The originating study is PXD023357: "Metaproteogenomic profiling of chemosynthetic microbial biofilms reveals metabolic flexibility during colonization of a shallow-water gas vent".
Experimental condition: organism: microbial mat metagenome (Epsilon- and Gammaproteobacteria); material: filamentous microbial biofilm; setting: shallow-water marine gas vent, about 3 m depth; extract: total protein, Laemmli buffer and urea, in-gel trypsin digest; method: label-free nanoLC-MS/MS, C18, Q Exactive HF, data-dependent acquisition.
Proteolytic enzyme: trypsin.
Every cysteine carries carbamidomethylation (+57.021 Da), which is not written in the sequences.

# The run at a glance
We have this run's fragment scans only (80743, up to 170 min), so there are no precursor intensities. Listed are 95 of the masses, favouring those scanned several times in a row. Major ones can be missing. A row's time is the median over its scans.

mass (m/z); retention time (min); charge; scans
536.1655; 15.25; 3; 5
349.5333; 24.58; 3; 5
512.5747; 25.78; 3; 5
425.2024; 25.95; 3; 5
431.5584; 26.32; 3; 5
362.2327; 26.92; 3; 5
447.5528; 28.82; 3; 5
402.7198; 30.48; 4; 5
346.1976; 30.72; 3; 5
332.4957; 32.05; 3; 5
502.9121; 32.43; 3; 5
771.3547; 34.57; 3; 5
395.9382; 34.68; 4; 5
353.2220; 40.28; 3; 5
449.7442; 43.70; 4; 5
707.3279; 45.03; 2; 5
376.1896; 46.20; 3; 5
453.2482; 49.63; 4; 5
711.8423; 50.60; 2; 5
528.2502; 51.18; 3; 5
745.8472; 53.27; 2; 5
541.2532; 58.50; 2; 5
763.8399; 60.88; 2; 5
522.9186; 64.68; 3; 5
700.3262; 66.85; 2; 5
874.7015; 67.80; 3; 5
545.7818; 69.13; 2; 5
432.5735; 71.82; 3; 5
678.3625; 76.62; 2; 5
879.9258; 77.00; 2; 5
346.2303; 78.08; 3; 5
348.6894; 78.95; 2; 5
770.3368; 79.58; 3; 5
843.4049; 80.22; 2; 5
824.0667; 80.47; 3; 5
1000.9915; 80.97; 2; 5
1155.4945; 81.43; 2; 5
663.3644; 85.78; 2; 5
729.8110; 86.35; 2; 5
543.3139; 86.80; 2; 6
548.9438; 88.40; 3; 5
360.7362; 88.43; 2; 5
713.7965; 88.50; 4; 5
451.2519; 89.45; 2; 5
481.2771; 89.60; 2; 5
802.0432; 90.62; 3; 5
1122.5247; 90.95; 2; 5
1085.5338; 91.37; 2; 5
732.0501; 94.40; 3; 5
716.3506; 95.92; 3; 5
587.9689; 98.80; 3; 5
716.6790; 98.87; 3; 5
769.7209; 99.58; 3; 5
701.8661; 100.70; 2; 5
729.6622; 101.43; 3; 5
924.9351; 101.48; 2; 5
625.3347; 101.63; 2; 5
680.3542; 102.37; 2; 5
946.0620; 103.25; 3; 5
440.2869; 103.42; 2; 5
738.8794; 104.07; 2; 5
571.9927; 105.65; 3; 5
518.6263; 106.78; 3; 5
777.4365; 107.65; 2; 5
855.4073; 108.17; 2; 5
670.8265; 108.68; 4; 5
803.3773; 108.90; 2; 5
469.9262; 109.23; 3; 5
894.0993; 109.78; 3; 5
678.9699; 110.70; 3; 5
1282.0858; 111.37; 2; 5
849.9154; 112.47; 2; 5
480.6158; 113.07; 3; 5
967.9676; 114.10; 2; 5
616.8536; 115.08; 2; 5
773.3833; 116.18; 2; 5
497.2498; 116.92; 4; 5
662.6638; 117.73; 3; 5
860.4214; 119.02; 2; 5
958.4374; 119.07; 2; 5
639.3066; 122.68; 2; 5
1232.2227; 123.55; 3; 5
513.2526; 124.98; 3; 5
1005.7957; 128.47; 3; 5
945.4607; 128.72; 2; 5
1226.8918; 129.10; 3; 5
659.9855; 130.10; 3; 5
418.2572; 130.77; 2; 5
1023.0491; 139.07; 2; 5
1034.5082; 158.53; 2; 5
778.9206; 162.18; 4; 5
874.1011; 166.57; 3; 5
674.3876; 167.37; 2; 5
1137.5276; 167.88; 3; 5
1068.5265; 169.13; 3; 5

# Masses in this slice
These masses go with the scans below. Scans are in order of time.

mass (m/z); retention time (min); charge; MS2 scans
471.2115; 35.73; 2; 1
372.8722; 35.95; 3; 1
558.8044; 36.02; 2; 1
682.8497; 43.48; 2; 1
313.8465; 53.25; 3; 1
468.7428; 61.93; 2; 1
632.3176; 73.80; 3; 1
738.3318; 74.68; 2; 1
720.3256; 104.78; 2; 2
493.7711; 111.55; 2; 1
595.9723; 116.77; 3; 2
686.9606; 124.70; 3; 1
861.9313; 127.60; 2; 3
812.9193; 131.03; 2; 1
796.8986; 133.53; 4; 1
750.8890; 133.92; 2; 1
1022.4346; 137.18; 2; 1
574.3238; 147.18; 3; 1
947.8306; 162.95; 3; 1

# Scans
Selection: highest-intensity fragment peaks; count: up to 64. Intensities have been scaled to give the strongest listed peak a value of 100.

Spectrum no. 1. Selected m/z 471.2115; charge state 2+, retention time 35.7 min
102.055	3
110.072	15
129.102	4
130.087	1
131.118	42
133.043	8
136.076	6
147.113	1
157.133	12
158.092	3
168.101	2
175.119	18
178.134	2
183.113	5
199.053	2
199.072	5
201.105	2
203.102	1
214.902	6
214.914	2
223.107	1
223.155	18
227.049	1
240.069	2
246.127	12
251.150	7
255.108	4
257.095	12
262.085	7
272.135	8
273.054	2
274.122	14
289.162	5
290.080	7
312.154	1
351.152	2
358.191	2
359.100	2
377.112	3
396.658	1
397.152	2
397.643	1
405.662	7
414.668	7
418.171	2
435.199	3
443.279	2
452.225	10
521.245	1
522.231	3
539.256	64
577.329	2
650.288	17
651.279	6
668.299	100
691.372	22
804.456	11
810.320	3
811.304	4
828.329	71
Match: LCESYNR (prob. 98%)
Annotated peaks:
668.299 y5
828.329 y6
539.256 y4
175.119 y1
650.288 y5-H2O
274.122 b2
246.127 a2
452.225 y3
133.043 imm. C(cam)
272.135 y2-NH3
262.085 internal CE-CO
405.662 y6-H2O²⁺
290.080 internal CE
414.668 y6²⁺
136.076 imm. Y
651.279 y5-NH3
289.162 y2
811.304 y6-NH3
435.199 y3-NH3
102.055 imm. E
522.231 y4-NH3
377.112 internal CES
158.092 y1-NH3
810.320 y6-H2O
359.100 internal CES-H2O
521.245 y4-H2O

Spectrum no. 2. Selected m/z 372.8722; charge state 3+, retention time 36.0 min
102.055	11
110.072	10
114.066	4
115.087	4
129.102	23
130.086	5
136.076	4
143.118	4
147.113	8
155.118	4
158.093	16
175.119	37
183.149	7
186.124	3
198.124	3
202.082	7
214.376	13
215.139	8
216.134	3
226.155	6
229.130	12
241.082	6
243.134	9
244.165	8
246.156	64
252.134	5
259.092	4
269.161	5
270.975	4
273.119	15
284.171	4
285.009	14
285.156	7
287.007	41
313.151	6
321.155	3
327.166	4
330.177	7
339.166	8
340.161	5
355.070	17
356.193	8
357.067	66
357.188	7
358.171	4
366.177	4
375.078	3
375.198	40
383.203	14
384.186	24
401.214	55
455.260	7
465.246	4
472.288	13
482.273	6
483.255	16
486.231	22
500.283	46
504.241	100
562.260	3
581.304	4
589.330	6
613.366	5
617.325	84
Match: KSNAVIEEAR (prob. 99%)
Annotated peaks:
504.241 y4
617.325 y5
246.156 y2
401.214 b4
500.283 b5
375.198 y3
175.119 y1
384.186 b4-NH3
486.231 y4-H2O
158.093 y1-NH3
483.255 b5-NH3
273.119 internal SNA
383.203 b4-H2O
472.288 a5
229.130 y2-NH3
102.055 imm. E
243.134 internal IE
215.139 internal IE-CO
357.188 y3-H2O
330.177 b3
285.156 internal NAV
202.082 internal SN
241.082 internal EE-H2O
313.151 b3-NH3
482.273 b5-H2O
613.366 b6
358.171 y3-NH3
259.092 internal EE
198.124 b2-H2O
216.134 b2

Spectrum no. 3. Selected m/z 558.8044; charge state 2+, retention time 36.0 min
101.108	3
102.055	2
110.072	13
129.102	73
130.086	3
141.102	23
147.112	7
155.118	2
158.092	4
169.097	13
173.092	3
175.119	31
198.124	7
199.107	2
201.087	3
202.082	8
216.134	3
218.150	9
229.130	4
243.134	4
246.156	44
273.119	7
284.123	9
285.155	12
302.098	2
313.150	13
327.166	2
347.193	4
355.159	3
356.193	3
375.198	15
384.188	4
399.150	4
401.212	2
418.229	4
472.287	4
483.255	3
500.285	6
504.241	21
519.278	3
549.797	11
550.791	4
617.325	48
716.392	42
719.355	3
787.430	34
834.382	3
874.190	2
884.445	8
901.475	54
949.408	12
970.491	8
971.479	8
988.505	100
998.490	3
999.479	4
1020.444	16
The same neutral mass as scan 2, at another charge and at about the same time. Recurring here: that scan's b2, b4, b5, y1, y2, y3, y4 and y5.
Match: KSNAVIEEAR (prob. 99%)
Annotated peaks:
988.505 y9
901.475 y8
617.325 y5
246.156 y2
716.392 y6
787.430 y7
175.119 y1
504.241 y4
375.198 y3
313.150 b3-NH3
285.155 internal NAV
549.797 prec-H2O²⁺
970.491 y9-H2O
971.479 y9-NH3
884.445 y8-NH3
202.082 internal SN
273.119 internal SNA
198.124 b2-H2O
500.285 b5
384.188 b4-NH3
158.092 y1-NH3
243.134 internal IE
472.287 a5
229.130 y2-NH3
216.134 b2
101.108 a1
483.255 b5-NH3
201.087 internal EA
173.092 internal EA-CO
199.107 b2-NH3
401.212 b4
102.055 imm. E

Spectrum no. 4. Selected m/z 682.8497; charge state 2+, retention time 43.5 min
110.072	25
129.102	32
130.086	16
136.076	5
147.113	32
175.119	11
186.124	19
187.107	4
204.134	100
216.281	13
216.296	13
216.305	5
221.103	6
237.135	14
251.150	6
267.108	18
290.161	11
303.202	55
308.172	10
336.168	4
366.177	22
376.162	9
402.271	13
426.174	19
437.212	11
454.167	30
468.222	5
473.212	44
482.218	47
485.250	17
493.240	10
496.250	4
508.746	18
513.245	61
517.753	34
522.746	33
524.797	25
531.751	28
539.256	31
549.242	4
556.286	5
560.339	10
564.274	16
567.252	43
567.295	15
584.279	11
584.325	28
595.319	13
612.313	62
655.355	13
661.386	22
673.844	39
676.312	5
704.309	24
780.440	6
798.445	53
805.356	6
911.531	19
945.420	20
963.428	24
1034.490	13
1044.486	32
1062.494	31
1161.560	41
Match: SGGDHLHTGTVVGK (prob. 99%)
Annotated peaks:
204.134 y2
303.202 y3
798.445 y8
482.218 b10²⁺
473.212 b10-H2O²⁺
567.252 b6
1161.560 b12
673.844 prec-H2O²⁺
522.746 b11-H2O²⁺
129.102 y1-H2O
147.113 y1
1044.486 b11-H2O
1062.494 b11
539.256 a6
454.167 b5
531.751 b11²⁺
110.072 imm. H
524.797 y10²⁺
704.309 b7
963.428 b10
366.177 internal DHL
661.386 y7
945.420 b10-H2O
911.531 y9
426.174 a5
186.124 y2-H2O
130.086 y1-NH3
402.271 y4
560.339 y6
780.440 y8-H2O
805.356 b8
251.150 internal HL
676.312 a7
549.242 b6-H2O
187.107 y2-NH3

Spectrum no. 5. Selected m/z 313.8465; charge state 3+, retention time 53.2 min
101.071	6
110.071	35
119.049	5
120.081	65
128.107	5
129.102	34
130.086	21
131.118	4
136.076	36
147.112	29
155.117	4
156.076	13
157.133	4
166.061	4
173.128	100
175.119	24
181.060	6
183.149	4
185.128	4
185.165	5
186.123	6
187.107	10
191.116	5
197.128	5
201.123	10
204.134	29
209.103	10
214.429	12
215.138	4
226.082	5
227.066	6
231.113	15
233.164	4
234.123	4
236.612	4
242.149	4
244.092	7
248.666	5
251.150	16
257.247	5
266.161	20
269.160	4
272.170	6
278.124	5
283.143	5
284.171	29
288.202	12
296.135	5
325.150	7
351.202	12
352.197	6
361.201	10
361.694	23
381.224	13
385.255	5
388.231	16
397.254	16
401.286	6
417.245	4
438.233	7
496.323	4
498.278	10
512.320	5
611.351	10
Match: SLQDVIHK (prob. 95%)
Annotated peaks:
173.128 a2
110.071 imm. H
129.102 y1-H2O
147.112 y1
284.171 y2
361.694 y6-NH3²⁺
130.086 y1-NH3
266.161 y2-H2O
397.254 y3
611.351 y5
201.123 b2
361.201 y6-H2O²⁺
101.071 imm. Q
248.666 y4²⁺
496.323 y4

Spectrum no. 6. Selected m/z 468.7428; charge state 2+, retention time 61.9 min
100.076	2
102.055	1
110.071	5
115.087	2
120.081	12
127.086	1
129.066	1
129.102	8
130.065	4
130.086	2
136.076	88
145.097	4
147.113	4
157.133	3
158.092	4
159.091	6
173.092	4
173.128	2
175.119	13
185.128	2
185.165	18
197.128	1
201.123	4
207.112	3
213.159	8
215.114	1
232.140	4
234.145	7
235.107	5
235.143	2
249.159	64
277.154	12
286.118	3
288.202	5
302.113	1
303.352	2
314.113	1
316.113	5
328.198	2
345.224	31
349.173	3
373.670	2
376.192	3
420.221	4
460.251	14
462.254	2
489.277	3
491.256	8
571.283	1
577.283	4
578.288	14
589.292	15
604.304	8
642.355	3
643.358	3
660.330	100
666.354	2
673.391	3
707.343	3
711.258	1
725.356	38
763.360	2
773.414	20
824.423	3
Match: YLAEDLGR (prob. 99%)
Annotated peaks:
660.330 y6
136.076 imm. Y
249.159 a2
345.224 y3
773.414 y7
589.292 y5
460.251 y4
175.119 y1
277.154 b2
316.113 internal AED
158.092 y1-NH3
232.140 y2
157.133 internal LA-CO
328.198 y3-NH3
185.128 internal LA
571.283 y5-H2O
102.055 imm. E
215.114 y2-NH3

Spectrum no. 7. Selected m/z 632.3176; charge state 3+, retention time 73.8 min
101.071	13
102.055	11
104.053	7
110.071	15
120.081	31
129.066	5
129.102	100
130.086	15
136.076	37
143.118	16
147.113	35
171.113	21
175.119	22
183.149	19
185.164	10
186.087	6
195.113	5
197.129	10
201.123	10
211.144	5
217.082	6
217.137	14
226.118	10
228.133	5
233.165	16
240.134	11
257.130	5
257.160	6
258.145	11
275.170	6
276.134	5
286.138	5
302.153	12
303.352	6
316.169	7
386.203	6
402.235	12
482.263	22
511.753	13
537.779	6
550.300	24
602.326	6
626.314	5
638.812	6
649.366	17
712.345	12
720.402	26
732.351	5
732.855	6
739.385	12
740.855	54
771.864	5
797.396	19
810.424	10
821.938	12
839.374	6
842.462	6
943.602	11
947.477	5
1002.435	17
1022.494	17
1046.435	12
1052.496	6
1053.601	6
Match: VAMIGFGSQGHAHAENLR (prob. 99%)
Annotated peaks:
740.855 y14²⁺
120.081 imm. F
175.119 y1
171.113 b2
797.396 y15²⁺
143.118 a2
110.071 imm. H
101.071 imm. Q
739.385 y6
712.345 y13²⁺
302.153 b3
102.055 imm. E
810.424 y7
104.053 imm. M
316.169 internal AMI
638.812 y12²⁺
602.326 y5
626.314 prec-H2O³⁺
947.477 y8

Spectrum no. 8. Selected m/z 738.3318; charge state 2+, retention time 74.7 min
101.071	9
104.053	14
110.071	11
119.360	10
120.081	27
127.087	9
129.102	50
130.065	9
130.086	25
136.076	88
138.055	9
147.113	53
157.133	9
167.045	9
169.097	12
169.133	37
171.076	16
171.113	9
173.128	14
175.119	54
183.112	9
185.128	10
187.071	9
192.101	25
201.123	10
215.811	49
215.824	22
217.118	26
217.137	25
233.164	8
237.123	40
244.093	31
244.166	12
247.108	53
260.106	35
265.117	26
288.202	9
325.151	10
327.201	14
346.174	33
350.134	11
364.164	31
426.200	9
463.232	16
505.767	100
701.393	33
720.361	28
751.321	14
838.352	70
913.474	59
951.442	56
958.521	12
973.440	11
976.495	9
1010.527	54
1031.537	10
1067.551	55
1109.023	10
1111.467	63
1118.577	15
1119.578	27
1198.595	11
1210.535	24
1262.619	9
Match: YTVCISCQVGCK with an M+1 precursor (prob. 99%)
Annotated peaks:
136.076 imm. Y
838.352 y7
1111.467 y9
951.442 y8
247.108 b2-H2O
147.113 y1
129.102 y1-H2O
237.123 a2
346.174 b3-H2O
364.164 y3
265.117 b2
130.086 y1-NH3
1210.535 y10
463.232 y4
751.321 y6
101.071 imm. Q

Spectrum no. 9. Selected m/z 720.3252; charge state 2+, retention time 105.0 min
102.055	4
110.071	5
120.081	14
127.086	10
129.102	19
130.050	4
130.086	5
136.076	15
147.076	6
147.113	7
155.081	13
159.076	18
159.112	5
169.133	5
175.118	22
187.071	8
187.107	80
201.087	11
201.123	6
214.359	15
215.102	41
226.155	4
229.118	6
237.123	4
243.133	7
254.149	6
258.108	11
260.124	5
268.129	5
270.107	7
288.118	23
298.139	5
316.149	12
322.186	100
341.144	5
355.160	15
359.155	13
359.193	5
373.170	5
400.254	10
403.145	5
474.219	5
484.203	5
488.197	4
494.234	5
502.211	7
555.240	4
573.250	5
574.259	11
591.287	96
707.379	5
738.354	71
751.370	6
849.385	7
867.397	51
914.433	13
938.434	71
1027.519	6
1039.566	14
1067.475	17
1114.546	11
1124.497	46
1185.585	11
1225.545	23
Match: DVTGEAEFPGDFR (prob. 99%)
Annotated peaks:
322.186 y2
591.287 y5
187.107 a2
738.354 y6
938.434 y8
867.397 y7
1124.497 y10
215.102 b2
1225.545 y11
288.118 internal TGE
175.118 y1
159.076 internal TG
1067.475 y9
355.160 b4-H2O
120.081 imm. F
155.081 internal PG
359.155 internal TGEA
316.149 b3
201.087 internal EA
258.108 internal GEA
574.259 y5-NH3
127.086 internal PG-CO
187.071 internal GE
270.107 internal PGD
849.385 y7-H2O
502.211 b5
201.123 internal VT
298.139 b3-H2O
474.219 a5
484.203 b5-H2O
494.234 y4
573.250 b6
373.170 b4
555.240 b6-H2O
102.055 imm. E

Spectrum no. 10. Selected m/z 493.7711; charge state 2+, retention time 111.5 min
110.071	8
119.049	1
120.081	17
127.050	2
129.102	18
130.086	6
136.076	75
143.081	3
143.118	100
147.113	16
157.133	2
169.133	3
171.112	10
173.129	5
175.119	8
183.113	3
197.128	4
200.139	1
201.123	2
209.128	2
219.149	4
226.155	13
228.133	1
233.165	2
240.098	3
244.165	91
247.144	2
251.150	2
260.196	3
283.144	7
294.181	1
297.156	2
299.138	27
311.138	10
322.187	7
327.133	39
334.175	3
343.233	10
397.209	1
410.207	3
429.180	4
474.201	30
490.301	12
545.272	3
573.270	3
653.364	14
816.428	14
Match: GIYYFVPK (prob. 99%)
Annotated peaks:
143.118 a2
244.165 y2
136.076 imm. Y
327.133 internal YY
474.201 internal YYF
299.138 internal YY-CO
129.102 y1-H2O
120.081 imm. F
147.113 y1
816.428 y6
653.364 y5
226.155 y2-H2O
490.301 y4
171.112 b2
311.138 internal YF
343.233 y3
283.144 internal YF-CO
130.086 y1-NH3
219.149 internal FV-CO
197.128 internal VP
410.207 internal YFV
334.175 b3
573.270 internal YYFV
169.133 internal VP-CO
247.144 internal FV

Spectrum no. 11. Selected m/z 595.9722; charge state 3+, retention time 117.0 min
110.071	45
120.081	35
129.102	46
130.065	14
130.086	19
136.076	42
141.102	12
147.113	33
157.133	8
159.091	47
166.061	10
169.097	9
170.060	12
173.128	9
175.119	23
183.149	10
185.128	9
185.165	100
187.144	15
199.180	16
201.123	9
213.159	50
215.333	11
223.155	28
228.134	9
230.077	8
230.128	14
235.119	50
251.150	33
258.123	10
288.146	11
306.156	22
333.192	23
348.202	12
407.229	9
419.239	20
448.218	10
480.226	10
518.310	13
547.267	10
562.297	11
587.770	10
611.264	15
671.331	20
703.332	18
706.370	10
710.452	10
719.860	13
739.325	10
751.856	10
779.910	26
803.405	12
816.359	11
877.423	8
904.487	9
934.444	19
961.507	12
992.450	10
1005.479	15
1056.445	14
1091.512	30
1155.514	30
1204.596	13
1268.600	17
Match: VLAPHIVDTTQMM(ox)WK (prob. 90%); or VLAPHIVDTTQM(ox)MWK (prob. 5%)
Localization is not certain.
Annotated peaks for the leading candidate:
185.165 a2
213.159 b2
159.091 imm. W
129.102 y1-H2O
110.071 imm. H
147.113 y1
1091.512 y9-CH4SO
1155.514 y9
333.192 y2
306.156 internal APH
419.239 internal LAPH
671.331 y11-CH4SO²⁺
130.086 y1-NH3
703.332 y11²⁺
1268.600 y10
611.264 y4
1056.445 y8
518.310 b5
719.860 y12-CH4SO²⁺
1204.596 y10-CH4SO
348.202 internal PHI
562.297 internal PHIVD
992.450 y8-CH4SO
480.226 y3
751.856 y12²⁺
547.267 y4-CH4SO
739.325 y5
877.423 y7-CH4SO

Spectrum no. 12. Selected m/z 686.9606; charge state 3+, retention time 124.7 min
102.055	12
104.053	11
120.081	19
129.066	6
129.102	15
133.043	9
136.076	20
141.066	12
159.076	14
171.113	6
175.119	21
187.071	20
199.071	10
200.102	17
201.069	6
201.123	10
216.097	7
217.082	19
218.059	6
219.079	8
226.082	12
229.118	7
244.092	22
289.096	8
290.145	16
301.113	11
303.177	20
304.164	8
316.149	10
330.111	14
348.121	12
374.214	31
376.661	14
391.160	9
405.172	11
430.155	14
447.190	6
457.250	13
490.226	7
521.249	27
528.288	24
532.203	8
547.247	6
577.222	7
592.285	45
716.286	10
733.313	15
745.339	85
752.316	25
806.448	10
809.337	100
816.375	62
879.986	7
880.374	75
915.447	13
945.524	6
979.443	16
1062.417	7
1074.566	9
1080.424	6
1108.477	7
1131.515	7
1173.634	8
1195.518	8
Match: GENEFGVMSEVAGCAM(ox)AGAR (prob. 99%)
Annotated peaks:
809.337 y8
745.339 y8-CH4SO
880.374 y9
816.375 y9-CH4SO
592.285 y6
374.214 y4
521.249 y5
752.316 y7
528.288 y6-CH4SO
244.092 internal EN
175.119 y1
303.177 y3
187.071 b2
120.081 imm. F
217.082 internal SE
200.102 internal AGA
979.443 y10
733.313 b7
330.111 internal MSE-H2O
159.076 a2
430.155 b4
376.661 y7²⁺
915.447 y10-CH4SO
457.250 y5-CH4SO
226.082 internal EN-H2O
348.121 internal MSE
102.055 imm. E
301.113 b3
104.053 imm. M
405.172 y8²⁺
716.286 b7-NH3
201.123 internal EV-CO
199.071 internal SE-H2O
316.149 internal SEV
391.160 internal NEF
133.043 imm. C(cam)
219.079 internal MS
289.096 internal AGC
304.164 internal FGV
1195.518 y12
229.118 internal EV
577.222 b5
216.097 internal EN-CO
1108.477 y11
1131.515 y12-CH4SO
490.226 y10²⁺
1062.417 b10-H2O
1080.424 b10
218.059 internal GC
447.190 internal VMSE
129.066 internal AG
171.113 internal VA
201.069 internal MS-H2O

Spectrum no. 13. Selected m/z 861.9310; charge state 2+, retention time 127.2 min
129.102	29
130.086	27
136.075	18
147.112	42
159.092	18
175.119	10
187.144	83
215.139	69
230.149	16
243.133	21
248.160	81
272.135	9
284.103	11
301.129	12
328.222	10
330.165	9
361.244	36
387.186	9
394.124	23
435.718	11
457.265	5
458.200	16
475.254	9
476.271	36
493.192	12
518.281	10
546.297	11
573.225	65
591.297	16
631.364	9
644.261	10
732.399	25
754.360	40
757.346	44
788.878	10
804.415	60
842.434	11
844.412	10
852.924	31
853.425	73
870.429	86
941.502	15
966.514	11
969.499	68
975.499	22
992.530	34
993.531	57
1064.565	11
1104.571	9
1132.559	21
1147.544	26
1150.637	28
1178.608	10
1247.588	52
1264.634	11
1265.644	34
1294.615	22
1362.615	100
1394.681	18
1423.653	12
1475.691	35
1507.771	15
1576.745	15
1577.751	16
Match: DRGEDALIVYDDLTK (prob. 99%)
Annotated peaks:
1362.615 b12
870.429 b8
187.144 internal LT-CO
248.160 y2
853.425 y7
215.139 internal LT
969.499 b9
573.225 b5
804.415 y14²⁺
1247.588 b11
757.346 b7
147.112 y1
754.360 y6
476.271 y4
361.244 y3
1475.691 b13
852.924 prec-H2O²⁺
129.102 y1-H2O
1150.637 y10
130.086 y1-NH3
394.124 internal YDD
1132.559 b10
136.075 imm. Y
230.149 y2-H2O
1577.751 b14 M+1
458.200 b4
591.297 y5
941.502 a9
1576.745 b14
493.192 internal VYDD
842.434 a8
966.514 y8
435.718 b8²⁺
644.261 b6
788.878 b14²⁺
330.165 internal DLT
1104.571 a10
272.135 b2

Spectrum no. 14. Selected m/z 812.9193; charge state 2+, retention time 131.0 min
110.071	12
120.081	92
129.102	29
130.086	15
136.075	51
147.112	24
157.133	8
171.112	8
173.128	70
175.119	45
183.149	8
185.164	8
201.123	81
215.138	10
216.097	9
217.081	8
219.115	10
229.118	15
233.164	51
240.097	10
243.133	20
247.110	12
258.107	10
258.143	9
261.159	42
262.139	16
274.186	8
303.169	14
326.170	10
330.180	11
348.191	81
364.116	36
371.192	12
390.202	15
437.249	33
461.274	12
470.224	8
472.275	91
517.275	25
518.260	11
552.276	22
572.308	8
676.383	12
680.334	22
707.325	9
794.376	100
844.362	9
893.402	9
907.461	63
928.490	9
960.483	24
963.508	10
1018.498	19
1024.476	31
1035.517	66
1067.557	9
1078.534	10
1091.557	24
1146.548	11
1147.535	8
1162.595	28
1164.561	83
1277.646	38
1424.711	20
Match: SIFLEQINQDYVR (prob. 99%)
Annotated peaks:
794.376 y6
120.081 imm. F
1164.561 y9
201.123 b2
348.191 b3
173.128 a2
1035.517 y8
907.461 y7
136.075 imm. Y
233.164 internal IF-CO
175.119 y1
261.159 internal IF
1277.646 y10
437.249 y3
552.276 y4
680.334 y5
243.133 internal LE
1424.711 y11
1018.498 y8-NH3
390.202 internal FLE
461.274 b4
371.192 internal LEQ
518.260 y8²⁺
330.180 b3-H2O
1146.548 y9-H2O
215.138 internal LE-CO
258.107 internal EQ
240.097 internal EQ-H2O
572.308 b5-H2O
274.186 y2
1147.535 y9-NH3

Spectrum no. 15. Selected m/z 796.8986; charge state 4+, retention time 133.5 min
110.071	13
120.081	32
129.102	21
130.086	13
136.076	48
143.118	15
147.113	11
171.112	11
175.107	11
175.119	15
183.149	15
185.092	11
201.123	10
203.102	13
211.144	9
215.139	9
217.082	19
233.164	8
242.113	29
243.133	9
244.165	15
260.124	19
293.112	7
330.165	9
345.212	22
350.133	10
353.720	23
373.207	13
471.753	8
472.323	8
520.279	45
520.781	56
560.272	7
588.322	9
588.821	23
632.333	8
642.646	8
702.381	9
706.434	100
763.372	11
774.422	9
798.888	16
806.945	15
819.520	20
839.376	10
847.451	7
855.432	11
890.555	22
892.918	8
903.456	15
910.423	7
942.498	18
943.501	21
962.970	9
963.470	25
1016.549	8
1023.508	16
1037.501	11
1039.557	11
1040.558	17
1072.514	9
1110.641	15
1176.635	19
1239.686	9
Match: not identified

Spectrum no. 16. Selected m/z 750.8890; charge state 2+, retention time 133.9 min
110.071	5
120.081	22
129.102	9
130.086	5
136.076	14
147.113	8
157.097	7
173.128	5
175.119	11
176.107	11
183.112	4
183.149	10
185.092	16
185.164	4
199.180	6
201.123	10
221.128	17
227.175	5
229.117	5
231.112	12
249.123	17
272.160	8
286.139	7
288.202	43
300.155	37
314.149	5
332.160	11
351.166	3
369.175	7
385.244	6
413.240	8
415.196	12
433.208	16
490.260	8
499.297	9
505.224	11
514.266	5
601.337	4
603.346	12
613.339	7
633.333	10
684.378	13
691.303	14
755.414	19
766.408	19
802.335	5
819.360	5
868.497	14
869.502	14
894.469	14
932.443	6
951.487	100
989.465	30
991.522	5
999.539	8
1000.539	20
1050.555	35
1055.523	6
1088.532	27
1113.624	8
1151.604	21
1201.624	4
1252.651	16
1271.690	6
Match: ADLIVGLQWGDEGK (prob. 99%)
Annotated peaks:
300.155 b3
989.465 y9
1088.532 y10
691.303 y6
505.224 y5
129.102 y1-H2O
413.240 b4
147.113 y1
272.160 a3
932.443 y8
385.244 a4
130.086 y1-NH3
802.335 y7-NH3
819.360 y7
1201.624 y11

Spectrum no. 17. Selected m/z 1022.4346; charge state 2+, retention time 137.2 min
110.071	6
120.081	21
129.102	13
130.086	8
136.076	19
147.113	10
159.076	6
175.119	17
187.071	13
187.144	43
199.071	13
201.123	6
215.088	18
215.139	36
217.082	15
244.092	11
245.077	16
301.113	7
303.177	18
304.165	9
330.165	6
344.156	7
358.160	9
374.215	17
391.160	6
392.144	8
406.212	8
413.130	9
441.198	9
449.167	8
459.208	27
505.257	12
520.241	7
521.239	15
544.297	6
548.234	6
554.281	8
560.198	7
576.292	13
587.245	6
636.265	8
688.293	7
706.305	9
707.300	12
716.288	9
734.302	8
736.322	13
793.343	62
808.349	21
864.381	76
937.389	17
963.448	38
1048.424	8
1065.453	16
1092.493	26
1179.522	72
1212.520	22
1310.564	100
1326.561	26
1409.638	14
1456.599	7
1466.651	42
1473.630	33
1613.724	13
Compared with scan 12, the neutral mass is about 15.01 Da lighter. The peaks in common include that scan's b2, y1, y3 and y4.
Match: GEN(deam)EFGVMSEVAGCAMAGAR (prob. 70%); or anything else (prob. 30%)
Annotated peaks:
1310.564 y13
864.381 y9
1179.522 y12
793.343 y8
1466.651 y15
963.448 y10
1092.493 y11
120.081 imm. F
303.177 y3
175.119 y1
374.215 y4
245.077 internal EN(deam)
217.082 internal SE
1409.638 y14
736.322 y7
576.292 y6
199.071 internal SE-H2O
187.071 b2
1613.724 y16
505.257 y5
413.130 b4-H2O
304.165 internal FGV
716.288 b7-H2O
706.305 a7
734.302 b7
449.167 internal N(deam)EFG
392.144 internal N(deam)EF
560.198 b5-H2O
159.076 a2

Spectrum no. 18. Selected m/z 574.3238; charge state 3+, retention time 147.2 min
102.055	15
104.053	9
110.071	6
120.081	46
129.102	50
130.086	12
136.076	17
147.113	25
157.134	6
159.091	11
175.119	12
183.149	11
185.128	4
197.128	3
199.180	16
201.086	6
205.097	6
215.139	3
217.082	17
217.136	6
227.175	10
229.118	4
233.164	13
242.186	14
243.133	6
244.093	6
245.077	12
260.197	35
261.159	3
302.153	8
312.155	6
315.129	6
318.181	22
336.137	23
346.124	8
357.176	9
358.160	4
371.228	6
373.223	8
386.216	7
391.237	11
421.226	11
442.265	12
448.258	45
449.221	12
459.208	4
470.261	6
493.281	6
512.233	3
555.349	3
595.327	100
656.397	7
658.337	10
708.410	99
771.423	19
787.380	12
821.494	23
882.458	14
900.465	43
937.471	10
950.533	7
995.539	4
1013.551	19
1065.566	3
Match: IKEALTDEILFGELK with an M+2 precursor (prob. 99%)
Annotated peaks:
129.102 y1-H2O
120.081 imm. F
900.465 b8
260.197 y2
147.113 y1
318.181 internal LFG
1013.551 b9
771.423 b7
102.055 imm. E
242.186 b2
882.458 b8-H2O
130.086 y1-NH3
442.265 b4
346.124 internal TDE
656.397 b6
386.216 b7²⁺
371.228 b3
358.160 internal DEI
995.539 b9-H2O
459.208 internal LTDE
555.349 b5

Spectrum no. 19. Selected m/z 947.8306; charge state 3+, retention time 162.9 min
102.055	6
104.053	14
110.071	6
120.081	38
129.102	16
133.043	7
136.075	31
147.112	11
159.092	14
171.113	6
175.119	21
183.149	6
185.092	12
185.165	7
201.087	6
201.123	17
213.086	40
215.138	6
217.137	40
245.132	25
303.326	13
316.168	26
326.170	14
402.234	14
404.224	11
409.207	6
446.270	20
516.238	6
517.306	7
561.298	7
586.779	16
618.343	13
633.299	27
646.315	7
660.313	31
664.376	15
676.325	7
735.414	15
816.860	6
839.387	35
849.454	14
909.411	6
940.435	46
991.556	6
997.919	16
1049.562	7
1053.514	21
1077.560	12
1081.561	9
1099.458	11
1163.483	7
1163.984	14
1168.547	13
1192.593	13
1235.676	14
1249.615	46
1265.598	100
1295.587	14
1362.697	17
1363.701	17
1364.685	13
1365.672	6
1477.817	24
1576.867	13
Match: no reliable match

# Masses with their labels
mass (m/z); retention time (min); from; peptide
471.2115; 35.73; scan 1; LCESYNR
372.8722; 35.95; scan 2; KSNAVIEEAR
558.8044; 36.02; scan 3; KSNAVIEEAR
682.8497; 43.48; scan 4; SGGDHLHTGTVVGK
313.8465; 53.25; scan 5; SLQDVIHK
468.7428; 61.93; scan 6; YLAEDLGR
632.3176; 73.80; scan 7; VAMIGFGSQGHAHAENLR
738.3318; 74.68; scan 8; YTVCISCQVGCK with an M+1 precursor
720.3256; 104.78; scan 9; DVTGEAEFPGDFR
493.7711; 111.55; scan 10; GIYYFVPK
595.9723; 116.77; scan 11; VLAPHIVDTTQMM(ox)WK (site uncertain)
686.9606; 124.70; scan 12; GENEFGVMSEVAGCAM(ox)AGAR
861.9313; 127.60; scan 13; DRGEDALIVYDDLTK
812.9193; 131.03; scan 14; SIFLEQINQDYVR
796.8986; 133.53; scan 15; unlabelled
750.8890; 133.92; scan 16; ADLIVGLQWGDEGK
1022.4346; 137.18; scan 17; GEN(deam)EFGVMSEVAGCAMAGAR (uncertain)
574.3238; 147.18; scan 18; IKEALTDEILFGELK with an M+2 precursor
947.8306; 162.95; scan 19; unlabelled